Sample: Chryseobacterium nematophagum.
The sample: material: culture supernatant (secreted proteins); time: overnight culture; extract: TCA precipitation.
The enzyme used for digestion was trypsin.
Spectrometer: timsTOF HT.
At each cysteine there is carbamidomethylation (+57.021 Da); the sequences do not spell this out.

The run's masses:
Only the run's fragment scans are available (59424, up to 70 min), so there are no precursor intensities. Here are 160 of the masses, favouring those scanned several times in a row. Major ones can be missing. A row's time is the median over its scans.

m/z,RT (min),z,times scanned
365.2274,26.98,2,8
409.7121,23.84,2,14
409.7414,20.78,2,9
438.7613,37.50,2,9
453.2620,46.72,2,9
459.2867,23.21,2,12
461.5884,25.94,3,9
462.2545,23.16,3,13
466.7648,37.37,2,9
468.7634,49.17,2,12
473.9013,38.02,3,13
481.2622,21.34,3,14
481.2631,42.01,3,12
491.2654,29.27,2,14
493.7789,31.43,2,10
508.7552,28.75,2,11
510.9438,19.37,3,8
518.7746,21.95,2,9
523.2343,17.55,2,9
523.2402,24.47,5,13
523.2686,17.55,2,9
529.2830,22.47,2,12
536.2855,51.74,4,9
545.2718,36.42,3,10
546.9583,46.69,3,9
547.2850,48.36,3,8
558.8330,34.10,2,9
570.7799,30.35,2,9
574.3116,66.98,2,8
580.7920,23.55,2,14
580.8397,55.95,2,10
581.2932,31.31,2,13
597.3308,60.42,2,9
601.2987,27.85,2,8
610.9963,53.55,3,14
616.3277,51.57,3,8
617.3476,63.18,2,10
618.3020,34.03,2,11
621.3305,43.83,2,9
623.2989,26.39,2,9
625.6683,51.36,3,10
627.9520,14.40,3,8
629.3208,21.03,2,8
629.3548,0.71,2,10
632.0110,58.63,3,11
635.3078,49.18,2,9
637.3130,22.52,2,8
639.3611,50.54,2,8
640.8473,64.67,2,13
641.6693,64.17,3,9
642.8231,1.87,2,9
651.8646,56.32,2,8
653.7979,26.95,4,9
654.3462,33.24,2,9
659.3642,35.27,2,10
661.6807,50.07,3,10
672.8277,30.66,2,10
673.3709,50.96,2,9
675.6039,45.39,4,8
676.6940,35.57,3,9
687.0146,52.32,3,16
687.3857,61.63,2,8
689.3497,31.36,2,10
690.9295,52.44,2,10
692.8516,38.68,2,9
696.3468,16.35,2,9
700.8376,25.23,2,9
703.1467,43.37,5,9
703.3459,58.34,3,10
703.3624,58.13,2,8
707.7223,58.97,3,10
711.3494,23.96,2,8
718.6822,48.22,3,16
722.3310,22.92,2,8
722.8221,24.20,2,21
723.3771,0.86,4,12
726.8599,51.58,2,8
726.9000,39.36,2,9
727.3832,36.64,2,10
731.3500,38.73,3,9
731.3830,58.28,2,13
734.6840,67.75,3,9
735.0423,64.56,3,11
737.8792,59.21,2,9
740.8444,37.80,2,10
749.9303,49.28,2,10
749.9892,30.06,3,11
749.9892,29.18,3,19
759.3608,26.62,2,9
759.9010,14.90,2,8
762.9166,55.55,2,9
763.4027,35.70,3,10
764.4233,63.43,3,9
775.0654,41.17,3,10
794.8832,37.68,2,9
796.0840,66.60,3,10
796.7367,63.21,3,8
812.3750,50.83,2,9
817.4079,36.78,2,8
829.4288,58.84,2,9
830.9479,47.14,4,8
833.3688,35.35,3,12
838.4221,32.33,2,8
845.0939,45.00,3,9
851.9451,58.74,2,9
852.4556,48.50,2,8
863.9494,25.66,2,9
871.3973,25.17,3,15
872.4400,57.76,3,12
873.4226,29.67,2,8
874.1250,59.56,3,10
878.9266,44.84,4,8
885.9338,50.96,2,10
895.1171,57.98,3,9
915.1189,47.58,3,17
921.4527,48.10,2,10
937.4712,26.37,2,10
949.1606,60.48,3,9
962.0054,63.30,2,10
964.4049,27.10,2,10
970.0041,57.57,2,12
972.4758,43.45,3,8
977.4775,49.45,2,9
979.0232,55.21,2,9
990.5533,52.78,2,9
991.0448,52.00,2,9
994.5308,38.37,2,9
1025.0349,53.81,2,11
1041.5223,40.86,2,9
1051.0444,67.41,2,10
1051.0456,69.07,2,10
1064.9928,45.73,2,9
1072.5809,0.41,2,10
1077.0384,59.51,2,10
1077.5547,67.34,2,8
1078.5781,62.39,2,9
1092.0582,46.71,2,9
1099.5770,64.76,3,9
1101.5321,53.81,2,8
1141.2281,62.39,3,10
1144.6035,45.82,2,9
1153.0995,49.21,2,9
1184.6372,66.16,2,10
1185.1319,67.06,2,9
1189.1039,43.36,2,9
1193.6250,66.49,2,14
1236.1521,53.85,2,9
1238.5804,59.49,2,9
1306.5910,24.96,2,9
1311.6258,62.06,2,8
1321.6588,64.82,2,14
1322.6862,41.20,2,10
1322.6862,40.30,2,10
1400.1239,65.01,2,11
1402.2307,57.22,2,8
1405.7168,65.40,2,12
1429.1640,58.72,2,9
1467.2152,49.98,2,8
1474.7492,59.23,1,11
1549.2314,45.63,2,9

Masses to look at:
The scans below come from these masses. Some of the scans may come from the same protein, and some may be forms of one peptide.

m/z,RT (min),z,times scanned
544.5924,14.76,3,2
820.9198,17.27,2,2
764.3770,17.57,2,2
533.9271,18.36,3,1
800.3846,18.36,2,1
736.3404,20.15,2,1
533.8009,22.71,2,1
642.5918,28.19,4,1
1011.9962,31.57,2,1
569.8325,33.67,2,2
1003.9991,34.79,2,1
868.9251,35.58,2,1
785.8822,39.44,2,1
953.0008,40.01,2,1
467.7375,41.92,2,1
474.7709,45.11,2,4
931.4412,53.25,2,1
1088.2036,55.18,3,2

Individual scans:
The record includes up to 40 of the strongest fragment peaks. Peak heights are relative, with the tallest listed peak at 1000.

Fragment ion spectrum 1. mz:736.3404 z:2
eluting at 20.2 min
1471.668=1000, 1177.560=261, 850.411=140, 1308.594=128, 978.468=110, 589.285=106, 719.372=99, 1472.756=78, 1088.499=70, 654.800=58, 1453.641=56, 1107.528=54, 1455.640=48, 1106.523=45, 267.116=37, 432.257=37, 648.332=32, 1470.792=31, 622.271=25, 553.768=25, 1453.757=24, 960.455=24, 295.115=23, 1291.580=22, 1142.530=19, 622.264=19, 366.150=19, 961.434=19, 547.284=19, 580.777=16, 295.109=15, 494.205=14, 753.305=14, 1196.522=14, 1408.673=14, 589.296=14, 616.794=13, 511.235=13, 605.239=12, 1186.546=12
Match: YMAQQMATDKER
Probability correct: 99%
Source protein: Dipeptidyl-peptidase (D1632_14850, A0A3M7L9F0)
Fragment matches: 432.257 y3, 547.284 y4, 648.332 y5, 719.372 y6, 850.411 y7, 978.468 y8, 1106.523 y9, 553.768 y9++, 1177.560 y10, 589.285 y10++, 1308.594 y11, 654.800 y11++, 295.109 b2, 366.150 b3, 494.205 b4, 622.264 b5, 753.305 b6, 960.455 y8-H2O, 961.434 y8-NH3, 1088.499 y9-H2O, 580.777 y10-NH3++, 1291.580 y11-NH3, 605.239 b5-NH3, 267.116 a2, 1471.668 precursor, 1107.528 y9 isotope

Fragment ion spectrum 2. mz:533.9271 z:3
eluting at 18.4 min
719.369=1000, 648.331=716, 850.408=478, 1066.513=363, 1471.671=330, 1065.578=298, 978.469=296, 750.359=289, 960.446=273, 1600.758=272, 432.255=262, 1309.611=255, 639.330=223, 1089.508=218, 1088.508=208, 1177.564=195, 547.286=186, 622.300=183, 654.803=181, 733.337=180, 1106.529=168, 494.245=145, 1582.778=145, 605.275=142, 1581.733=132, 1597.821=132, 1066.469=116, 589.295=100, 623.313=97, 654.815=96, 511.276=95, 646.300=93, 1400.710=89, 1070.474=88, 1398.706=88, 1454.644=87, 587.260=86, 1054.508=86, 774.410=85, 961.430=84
Relative to scan 1, this peptide measures about 128.09 Da heavier. Recurring here: scan 1's y4, y5, y6, y7, y8, y9, y10 and y11++. Shifted by that mass: scan 1's b3 to 494.245 (b4 here), b4 to 622.300 (b5 here), b5 to 750.359 (b6 here).
Match: KYMAQQMATDKER
Probability correct: 99%
Source protein: Dipeptidyl-peptidase (D1632_14850, A0A3M7L9F0)
Fragment matches: 432.255 y3, 547.286 y4, 648.331 y5, 719.369 y6, 850.408 y7, 978.469 y8, 1106.529 y9, 1177.564 y10, 654.803 y11++, 1471.671 y12, 494.245 b4, 622.300 b5, 750.359 b6, 960.446 y8-H2O, 961.430 y8-NH3, 1088.508 y9-H2O, 1089.508 y9-NH3, 646.300 y11-NH3++, 1454.644 y12-NH3, 605.275 b5-NH3, 733.337 b6-NH3

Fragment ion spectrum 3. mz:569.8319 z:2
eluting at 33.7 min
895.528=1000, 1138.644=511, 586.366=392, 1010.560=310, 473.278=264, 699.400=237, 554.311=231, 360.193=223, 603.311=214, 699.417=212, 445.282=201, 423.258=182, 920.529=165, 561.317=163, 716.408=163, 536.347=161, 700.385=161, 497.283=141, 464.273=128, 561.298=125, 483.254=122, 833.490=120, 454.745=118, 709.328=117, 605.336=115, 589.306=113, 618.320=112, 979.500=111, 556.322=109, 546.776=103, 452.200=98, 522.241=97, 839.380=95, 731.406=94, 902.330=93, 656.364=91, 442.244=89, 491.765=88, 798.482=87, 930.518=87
Match: KDPVYLLYK
Probability correct: 99%
Source protein: Dipeptidyl-peptidase (D1632_14850, A0A3M7L9F0)
Fragment matches: 423.258 y3, 536.347 y4, 699.400 y5, 798.482 y6, 895.528 y7, 1010.560 y8, 603.311 b5, 716.408 b6, 561.317 precursor-NH3++, 360.193 internal PVY, 473.278 internal PVYL

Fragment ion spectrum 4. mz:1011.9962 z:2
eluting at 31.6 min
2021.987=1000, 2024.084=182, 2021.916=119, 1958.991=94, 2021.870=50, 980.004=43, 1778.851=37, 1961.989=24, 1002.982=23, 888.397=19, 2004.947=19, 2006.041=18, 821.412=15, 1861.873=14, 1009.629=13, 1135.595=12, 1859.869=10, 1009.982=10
Match: IESYQSISVKPM[+15.9949]YYGNK
Probability correct: 60%
Source protein: Dipeptidyl-peptidase (D1632_14850, A0A3M7L9F0), if the peptide is right
Fragment matches: 888.397 y7, 821.412 b7, 1135.595 b10, 1859.869 b16-NH3, 1002.982 precursor-H2O++

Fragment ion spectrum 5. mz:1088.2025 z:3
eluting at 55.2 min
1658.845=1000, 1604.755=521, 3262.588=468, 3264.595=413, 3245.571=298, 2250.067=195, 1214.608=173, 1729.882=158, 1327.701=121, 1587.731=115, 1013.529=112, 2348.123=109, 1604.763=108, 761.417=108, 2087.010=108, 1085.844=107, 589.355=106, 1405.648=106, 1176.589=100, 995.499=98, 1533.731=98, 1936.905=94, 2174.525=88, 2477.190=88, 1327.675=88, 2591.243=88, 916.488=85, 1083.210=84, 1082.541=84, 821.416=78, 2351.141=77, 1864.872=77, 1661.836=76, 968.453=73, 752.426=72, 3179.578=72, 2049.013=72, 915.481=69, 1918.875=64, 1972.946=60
Match: TTLDQLNNLYNDQAPYALNNAYYTEVIK
Probability correct: 99%
Source protein: Dipeptidyl-peptidase (D1632_14850, A0A3M7L9F0)
Fragment matches: 589.355 y5, 752.426 y6, 915.481 y7, 1214.608 y10, 1327.701 y11, 1658.845 y14, 1729.882 y15, 1972.946 y17, 2087.010 y18, 2250.067 y19, 2477.190 y21, 2591.243 y22, 1013.529 b9, 1176.589 b10, 1405.648 b12, 1533.731 b13, 1604.755 b14, 1864.872 b16, 2049.013 b18, 2348.123 b21, 821.416 y14-NH3++, 1587.731 b14-NH3, 1918.875 b17-NH3, 1082.541 precursor-NH3+++, 3262.588 precursor

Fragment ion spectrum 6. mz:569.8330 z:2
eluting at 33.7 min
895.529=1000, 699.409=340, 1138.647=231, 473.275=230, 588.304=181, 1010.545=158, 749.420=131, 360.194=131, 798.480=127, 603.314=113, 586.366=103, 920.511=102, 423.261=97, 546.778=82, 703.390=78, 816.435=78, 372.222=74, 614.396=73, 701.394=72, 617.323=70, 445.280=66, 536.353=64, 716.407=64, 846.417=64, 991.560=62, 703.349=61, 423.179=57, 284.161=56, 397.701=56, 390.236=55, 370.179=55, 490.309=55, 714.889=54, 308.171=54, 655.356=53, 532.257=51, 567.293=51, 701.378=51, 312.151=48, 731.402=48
The same precursor as scan 3 and at about the same time. The peaks in common include that scan's b5, b6, y3, y4, y5, y6, y7 and y8.
Match: KDPVYLLYK
Probability correct: 99%
Source protein: Dipeptidyl-peptidase (D1632_14850, A0A3M7L9F0)
Fragment matches: 423.261 y3, 536.353 y4, 699.409 y5, 798.480 y6, 895.529 y7, 1010.545 y8, 603.314 b5, 716.407 b6, 1138.647 precursor, 360.194 internal PVY, 390.236 internal YLL, 473.275 internal PVYL, 749.420 internal PVYLLY

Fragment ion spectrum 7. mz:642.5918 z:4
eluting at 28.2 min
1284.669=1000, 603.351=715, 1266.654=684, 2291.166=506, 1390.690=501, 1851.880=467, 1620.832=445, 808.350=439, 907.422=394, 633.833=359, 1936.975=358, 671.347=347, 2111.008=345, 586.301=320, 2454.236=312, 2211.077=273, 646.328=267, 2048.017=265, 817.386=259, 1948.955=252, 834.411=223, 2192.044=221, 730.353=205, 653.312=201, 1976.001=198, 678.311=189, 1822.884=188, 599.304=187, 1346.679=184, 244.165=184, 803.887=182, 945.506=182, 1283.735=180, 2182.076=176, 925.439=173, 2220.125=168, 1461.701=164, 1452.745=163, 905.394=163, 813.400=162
Match: IYADKNNKPAEYSKDNIPYVPK
Probability correct: 90%
Source protein: Dipeptidyl-peptidase (D1632_14850, A0A3M7L9F0)
Fragment matches: 244.165 y2, 603.351 y5, 945.506 y8, 1452.745 y12, 1620.832 y14, 2220.125 y19, 2291.166 y20, 2454.236 y21, 1851.880 b16

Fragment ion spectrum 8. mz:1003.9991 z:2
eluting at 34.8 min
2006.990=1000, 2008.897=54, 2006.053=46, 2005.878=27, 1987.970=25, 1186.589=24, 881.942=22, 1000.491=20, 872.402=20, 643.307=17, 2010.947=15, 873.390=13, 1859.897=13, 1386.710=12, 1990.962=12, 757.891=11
Match: IESYQSISVKPMYYGNK
Probability correct: 90%
Source protein: Dipeptidyl-peptidase (D1632_14850, A0A3M7L9F0)
Fragment matches: 872.402 y7, 1000.491 y8, 1186.589 y10, 1386.710 y12, 757.891 y13++, 2006.990 precursor

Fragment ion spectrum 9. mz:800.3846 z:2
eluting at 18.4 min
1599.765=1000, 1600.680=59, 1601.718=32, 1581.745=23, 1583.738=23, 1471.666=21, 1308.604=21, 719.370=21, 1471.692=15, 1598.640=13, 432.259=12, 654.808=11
Same neutral mass as scan 2, in a different charge state and at about the same time. Recurring here: scan 2's y3, y6, y11++ and y12.
Match: KYMAQQMATDKER
Probability correct: 90%
Source protein: Dipeptidyl-peptidase (D1632_14850, A0A3M7L9F0)
Fragment matches: 432.259 y3, 719.370 y6, 1308.604 y11, 654.808 y11++, 1471.666 y12, 1599.765 precursor

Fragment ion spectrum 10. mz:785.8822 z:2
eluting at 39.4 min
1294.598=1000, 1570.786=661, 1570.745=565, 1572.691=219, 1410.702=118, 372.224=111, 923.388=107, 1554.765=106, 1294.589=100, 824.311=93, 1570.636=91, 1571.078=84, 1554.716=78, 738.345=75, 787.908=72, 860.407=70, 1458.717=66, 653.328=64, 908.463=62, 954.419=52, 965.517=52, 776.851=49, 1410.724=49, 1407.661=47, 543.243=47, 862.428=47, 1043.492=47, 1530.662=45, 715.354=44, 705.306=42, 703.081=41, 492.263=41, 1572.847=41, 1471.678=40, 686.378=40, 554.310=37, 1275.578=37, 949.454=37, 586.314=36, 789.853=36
Match: YIPGDYEFDVPQK
Probability correct: 90%
Source protein: Dipeptidyl-peptidase (D1632_14850, A0A3M7L9F0)
Fragment matches: 372.224 y3, 586.314 y5, 862.428 y7, 1294.598 y11, 1407.661 y12, 1570.745 precursor

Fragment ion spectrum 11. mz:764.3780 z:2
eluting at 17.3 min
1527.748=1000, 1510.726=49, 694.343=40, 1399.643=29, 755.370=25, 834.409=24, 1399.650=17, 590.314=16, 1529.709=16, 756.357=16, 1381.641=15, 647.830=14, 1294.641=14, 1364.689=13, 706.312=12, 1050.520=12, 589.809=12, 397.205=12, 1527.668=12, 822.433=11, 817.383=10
Match: YADKNNKPAEYSK
Probability correct: 90%
Source protein: Dipeptidyl-peptidase (D1632_14850, A0A3M7L9F0)
Fragment matches: 397.205 y3, 694.343 y6, 822.433 y7, 1050.520 y9, 589.809 y10++, 1364.689 y12, 706.312 b6, 834.409 b7, 1381.641 b12, 817.383 b7-NH3, 755.370 precursor-H2O++, 1527.748 precursor, 590.314 y10++ isotope

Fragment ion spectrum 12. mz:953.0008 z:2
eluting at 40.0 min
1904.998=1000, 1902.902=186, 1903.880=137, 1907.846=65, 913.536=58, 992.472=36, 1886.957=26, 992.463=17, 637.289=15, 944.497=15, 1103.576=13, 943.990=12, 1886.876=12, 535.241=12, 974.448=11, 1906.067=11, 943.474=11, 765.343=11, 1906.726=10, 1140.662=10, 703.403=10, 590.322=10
Match: YKDETQNIPIIENISK
Probability correct: 90%
Source protein: Dipeptidyl-peptidase (D1632_14850, A0A3M7L9F0)
Fragment matches: 590.322 y5, 703.403 y6, 913.536 y8, 1140.662 y10, 637.289 b5, 765.343 b6, 992.472 b8, 974.448 b8-H2O, 943.990 precursor-H2O++, 944.497 precursor-NH3++, 1904.998 precursor

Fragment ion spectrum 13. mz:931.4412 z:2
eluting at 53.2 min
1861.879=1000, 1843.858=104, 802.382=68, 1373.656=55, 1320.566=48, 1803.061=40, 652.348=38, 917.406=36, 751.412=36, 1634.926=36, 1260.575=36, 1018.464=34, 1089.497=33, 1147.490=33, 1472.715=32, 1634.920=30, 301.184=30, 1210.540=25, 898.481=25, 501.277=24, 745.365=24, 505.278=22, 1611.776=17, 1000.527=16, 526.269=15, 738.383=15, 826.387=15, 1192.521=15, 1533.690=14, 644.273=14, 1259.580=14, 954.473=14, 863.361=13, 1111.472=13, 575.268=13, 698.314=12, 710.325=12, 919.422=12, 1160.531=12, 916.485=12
Match: DKNENDFTFVFGFPGK
Probability correct: 90%
Source protein: Dipeptidyl-peptidase (D1632_14850, A0A3M7L9F0)
Fragment matches: 301.184 y3, 505.278 y5, 652.348 y6, 751.412 y7, 898.481 y8, 863.361 b7, 1111.472 b9, 1210.540 b10, 1192.521 b10-H2O, 1861.879 precursor
Probable second peptide in the scan: NMVTGAAQMDGAILVCAATDGPM[+15.9949]PQTR, 3+, precursor 931.44. Ions: 501.277 y4, 745.365 y6, 1018.464 y9, 1089.497 y10, 1147.490 b12, 1260.575 b13, 1320.566 y12, 1373.656 b14

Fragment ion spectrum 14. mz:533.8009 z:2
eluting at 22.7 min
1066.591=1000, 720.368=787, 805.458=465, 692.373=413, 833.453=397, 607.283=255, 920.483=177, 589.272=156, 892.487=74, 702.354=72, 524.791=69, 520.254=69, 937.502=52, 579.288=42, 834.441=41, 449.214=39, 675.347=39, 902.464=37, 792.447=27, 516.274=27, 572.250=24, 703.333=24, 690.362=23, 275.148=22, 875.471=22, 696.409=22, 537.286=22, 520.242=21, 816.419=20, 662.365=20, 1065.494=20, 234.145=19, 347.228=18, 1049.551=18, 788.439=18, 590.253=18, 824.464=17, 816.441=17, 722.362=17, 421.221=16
Match: RYEASLISK
Probability correct: 99%
Source protein: Dipeptidyl-peptidase (D1632_14850, A0A3M7L9F0)
Fragment matches: 234.145 y2, 347.228 y3, 449.214 b3, 520.254 b4, 607.283 b5, 720.368 b6, 833.453 b7, 920.483 b8, 589.272 b5-H2O, 590.253 b5-NH3, 702.354 b6-H2O, 816.419 b7-NH3, 902.464 b8-H2O, 421.221 a3, 579.288 a5, 692.373 a6, 805.458 a7, 892.487 a8, 524.791 precursor-H2O++, 1066.591 precursor

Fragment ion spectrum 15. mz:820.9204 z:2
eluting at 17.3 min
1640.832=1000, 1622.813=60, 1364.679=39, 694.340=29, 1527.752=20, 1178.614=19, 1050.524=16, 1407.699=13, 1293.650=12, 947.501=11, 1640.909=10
Compared with scan 11, the neutral mass is about 113.08 Da heavier. The peaks in common include scan 11's y6, y9 and y12. Shifted by that mass: that scan's b7 to 947.501 (b8 here).
Match: IYADKNNKPAEYSK
Probability correct: 90%
Source protein: Dipeptidyl-peptidase (D1632_14850, A0A3M7L9F0)
Fragment matches: 694.340 y6, 1050.524 y9, 1178.614 y10, 1293.650 y11, 1364.679 y12, 1527.752 y13, 947.501 b8, 1407.699 b12, 1640.832 precursor

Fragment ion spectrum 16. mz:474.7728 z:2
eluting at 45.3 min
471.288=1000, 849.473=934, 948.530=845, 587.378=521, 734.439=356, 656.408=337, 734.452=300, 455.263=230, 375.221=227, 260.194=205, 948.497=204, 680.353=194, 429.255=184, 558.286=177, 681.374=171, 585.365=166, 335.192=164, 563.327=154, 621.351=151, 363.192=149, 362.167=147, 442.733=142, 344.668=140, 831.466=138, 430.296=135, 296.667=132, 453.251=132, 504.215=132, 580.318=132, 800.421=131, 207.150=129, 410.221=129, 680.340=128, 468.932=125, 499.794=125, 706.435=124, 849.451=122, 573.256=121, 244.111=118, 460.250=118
Match: VDFIVDIK
Probability correct: 80%
Source protein: Dipeptidyl-peptidase (D1632_14850, A0A3M7L9F0), if the peptide is right
Fragment matches: 260.194 y2, 375.221 y3, 587.378 y5, 734.439 y6, 849.473 y7, 362.167 b3, 831.466 y7-H2O, 948.530 precursor

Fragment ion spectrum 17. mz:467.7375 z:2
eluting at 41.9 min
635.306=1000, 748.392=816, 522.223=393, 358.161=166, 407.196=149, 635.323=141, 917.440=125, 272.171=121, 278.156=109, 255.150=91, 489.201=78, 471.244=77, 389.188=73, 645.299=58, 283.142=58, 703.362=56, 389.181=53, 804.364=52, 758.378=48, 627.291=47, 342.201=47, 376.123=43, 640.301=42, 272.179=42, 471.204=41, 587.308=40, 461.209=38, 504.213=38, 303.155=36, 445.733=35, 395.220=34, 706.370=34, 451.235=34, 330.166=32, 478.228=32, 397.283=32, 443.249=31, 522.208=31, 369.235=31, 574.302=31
Match: WLIDEMK
Probability correct: 99%
Source protein: Dipeptidyl-peptidase (D1632_14850, A0A3M7L9F0)
Fragment matches: 278.156 y2, 407.196 y3, 522.223 y4, 635.306 y5, 748.392 y6, 389.188 y3-H2O, 504.213 y4-H2O, 272.179 a2, 342.201 internal LID, 358.161 internal IDE, 471.244 internal LIDE, 489.201 internal IDEM

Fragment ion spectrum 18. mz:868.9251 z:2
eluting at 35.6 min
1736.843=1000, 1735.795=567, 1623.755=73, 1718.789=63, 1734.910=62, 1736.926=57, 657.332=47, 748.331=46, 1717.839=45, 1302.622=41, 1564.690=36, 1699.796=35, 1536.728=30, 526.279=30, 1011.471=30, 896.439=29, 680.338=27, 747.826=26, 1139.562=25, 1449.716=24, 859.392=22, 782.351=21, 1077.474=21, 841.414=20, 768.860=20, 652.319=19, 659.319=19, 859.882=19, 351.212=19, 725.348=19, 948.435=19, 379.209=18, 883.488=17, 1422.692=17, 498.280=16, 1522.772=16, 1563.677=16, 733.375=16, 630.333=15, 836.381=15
Match: LSSFYKDYSAELDAK
Probability correct: 90%
Source protein: Dipeptidyl-peptidase (D1632_14850, A0A3M7L9F0)
Fragment matches: 733.375 y7, 896.439 y8, 1011.471 y9, 1139.562 y10, 1302.622 y11, 1449.716 y12, 725.348 y12++, 1536.728 y13, 768.860 y13++, 1623.755 y14, 841.414 b7, 1736.843 precursor
Probable second peptide in the scan: GLAHFMEHMNFNGTK, 2+, precursor 867.40. Ions: 379.209 b4, 526.279 b5, 680.338 y6, 948.435 y8

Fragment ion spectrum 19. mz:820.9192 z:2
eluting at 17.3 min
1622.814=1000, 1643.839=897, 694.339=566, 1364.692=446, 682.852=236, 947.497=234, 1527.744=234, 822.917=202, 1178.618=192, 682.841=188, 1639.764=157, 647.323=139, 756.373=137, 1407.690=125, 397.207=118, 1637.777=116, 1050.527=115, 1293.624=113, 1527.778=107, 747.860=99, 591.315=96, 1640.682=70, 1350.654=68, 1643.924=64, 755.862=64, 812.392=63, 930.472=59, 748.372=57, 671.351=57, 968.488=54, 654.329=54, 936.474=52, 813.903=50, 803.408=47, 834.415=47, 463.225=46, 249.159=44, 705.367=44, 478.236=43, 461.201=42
Same precursor as scan 15 and at about the same time. The peaks in common include scan 15's b8, b12, y6, y9, y10, y11, y12 and y13.
Match: IYADKNNKPAEYSK
Probability correct: 99%
Source protein: Dipeptidyl-peptidase (D1632_14850, A0A3M7L9F0)
Fragment matches: 397.207 y3, 694.339 y6, 936.474 y8, 1050.527 y9, 1178.618 y10, 1293.624 y11, 647.323 y11++, 1364.692 y12, 682.841 y12++, 1527.744 y13, 463.225 b4, 591.315 b5, 705.367 b6, 947.497 b8, 1407.690 b12, 747.860 b13++, 755.862 y13-NH3++, 930.472 b8-NH3, 249.159 a2, 812.392 precursor-NH3++, 461.201 internal PAEY

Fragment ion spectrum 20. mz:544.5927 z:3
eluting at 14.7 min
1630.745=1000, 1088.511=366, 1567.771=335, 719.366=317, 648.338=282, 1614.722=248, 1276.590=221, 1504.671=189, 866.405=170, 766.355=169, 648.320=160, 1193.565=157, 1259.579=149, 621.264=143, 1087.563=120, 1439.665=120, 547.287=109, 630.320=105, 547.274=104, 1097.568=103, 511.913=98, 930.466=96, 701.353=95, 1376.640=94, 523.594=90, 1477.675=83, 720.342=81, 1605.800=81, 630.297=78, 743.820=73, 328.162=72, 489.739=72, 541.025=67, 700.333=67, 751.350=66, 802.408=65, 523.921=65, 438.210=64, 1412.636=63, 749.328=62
Compared with scan 2, this peptide measures about 32.00 Da heavier. The peaks in common include that scan's y4, y5 and y6.
Match: KYM[+15.9949]AQQM[+15.9949]ATDKER
Probability correct: 90%
Source protein: Dipeptidyl-peptidase (D1632_14850, A0A3M7L9F0)
Fragment matches: 547.287 y4, 648.338 y5, 719.366 y6, 866.405 y7, 1193.565 y10, 766.355 b6, 630.320 y5-H2O, 701.353 y6-H2O, 802.408 y7-CH4SO, 930.466 y8-CH4SO, 1439.665 y12-CH4SO, 743.820 y12-NH3++, 621.264 b5-NH3, 749.328 b6-NH3, 328.162 internal AQQ

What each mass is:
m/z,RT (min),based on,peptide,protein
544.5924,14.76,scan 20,KYM[+15.9949]AQQM[+15.9949]ATDKER,Dipeptidyl-peptidase (A0A3M7L9F0)
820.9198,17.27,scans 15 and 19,IYADKNNKPAEYSK,Dipeptidyl-peptidase (A0A3M7L9F0)
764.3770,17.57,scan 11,YADKNNKPAEYSK,Dipeptidyl-peptidase (A0A3M7L9F0)
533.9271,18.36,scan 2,KYMAQQMATDKER,Dipeptidyl-peptidase (A0A3M7L9F0)
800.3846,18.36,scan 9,KYMAQQMATDKER,Dipeptidyl-peptidase (A0A3M7L9F0)
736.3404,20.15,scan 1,YMAQQMATDKER,Dipeptidyl-peptidase (A0A3M7L9F0)
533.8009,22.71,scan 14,RYEASLISK,Dipeptidyl-peptidase (A0A3M7L9F0)
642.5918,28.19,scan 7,IYADKNNKPAEYSKDNIPYVPK,Dipeptidyl-peptidase (A0A3M7L9F0)
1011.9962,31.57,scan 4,IESYQSISVKPM[+15.9949]YYGNK (uncertain),"Dipeptidyl-peptidase (A0A3M7L9F0), if the peptide is right"
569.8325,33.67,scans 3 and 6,KDPVYLLYK,Dipeptidyl-peptidase (A0A3M7L9F0)
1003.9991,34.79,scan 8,IESYQSISVKPMYYGNK,Dipeptidyl-peptidase (A0A3M7L9F0)
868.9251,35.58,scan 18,LSSFYKDYSAELDAK,Dipeptidyl-peptidase (A0A3M7L9F0)
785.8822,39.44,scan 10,YIPGDYEFDVPQK,Dipeptidyl-peptidase (A0A3M7L9F0)
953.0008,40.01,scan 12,YKDETQNIPIIENISK,Dipeptidyl-peptidase (A0A3M7L9F0)
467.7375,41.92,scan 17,WLIDEMK,Dipeptidyl-peptidase (A0A3M7L9F0)
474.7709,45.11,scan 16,VDFIVDIK (uncertain),"Dipeptidyl-peptidase (A0A3M7L9F0), if the peptide is right"
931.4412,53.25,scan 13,DKNENDFTFVFGFPGK,Dipeptidyl-peptidase (A0A3M7L9F0)
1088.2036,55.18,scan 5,TTLDQLNNLYNDQAPYALNNAYYTEVIK,Dipeptidyl-peptidase (A0A3M7L9F0)

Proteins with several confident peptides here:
- Scans 1, 2, 3, 5, 6, 7, 8, 9, 10, 11, 12, 13, 14, 15, 17, 18, 19 and 20: 14 peptides of Dipeptidyl-peptidase (D1632_14850, A0A3M7L9F0). These scans cover residues 162-178, 224-245, 254-269, 347-355, 361-388, 423-437, 462-477, 512-520, 547-559, 600-612 and 703-709 of its 712 residues. Scans 4 and 16 may belong here too.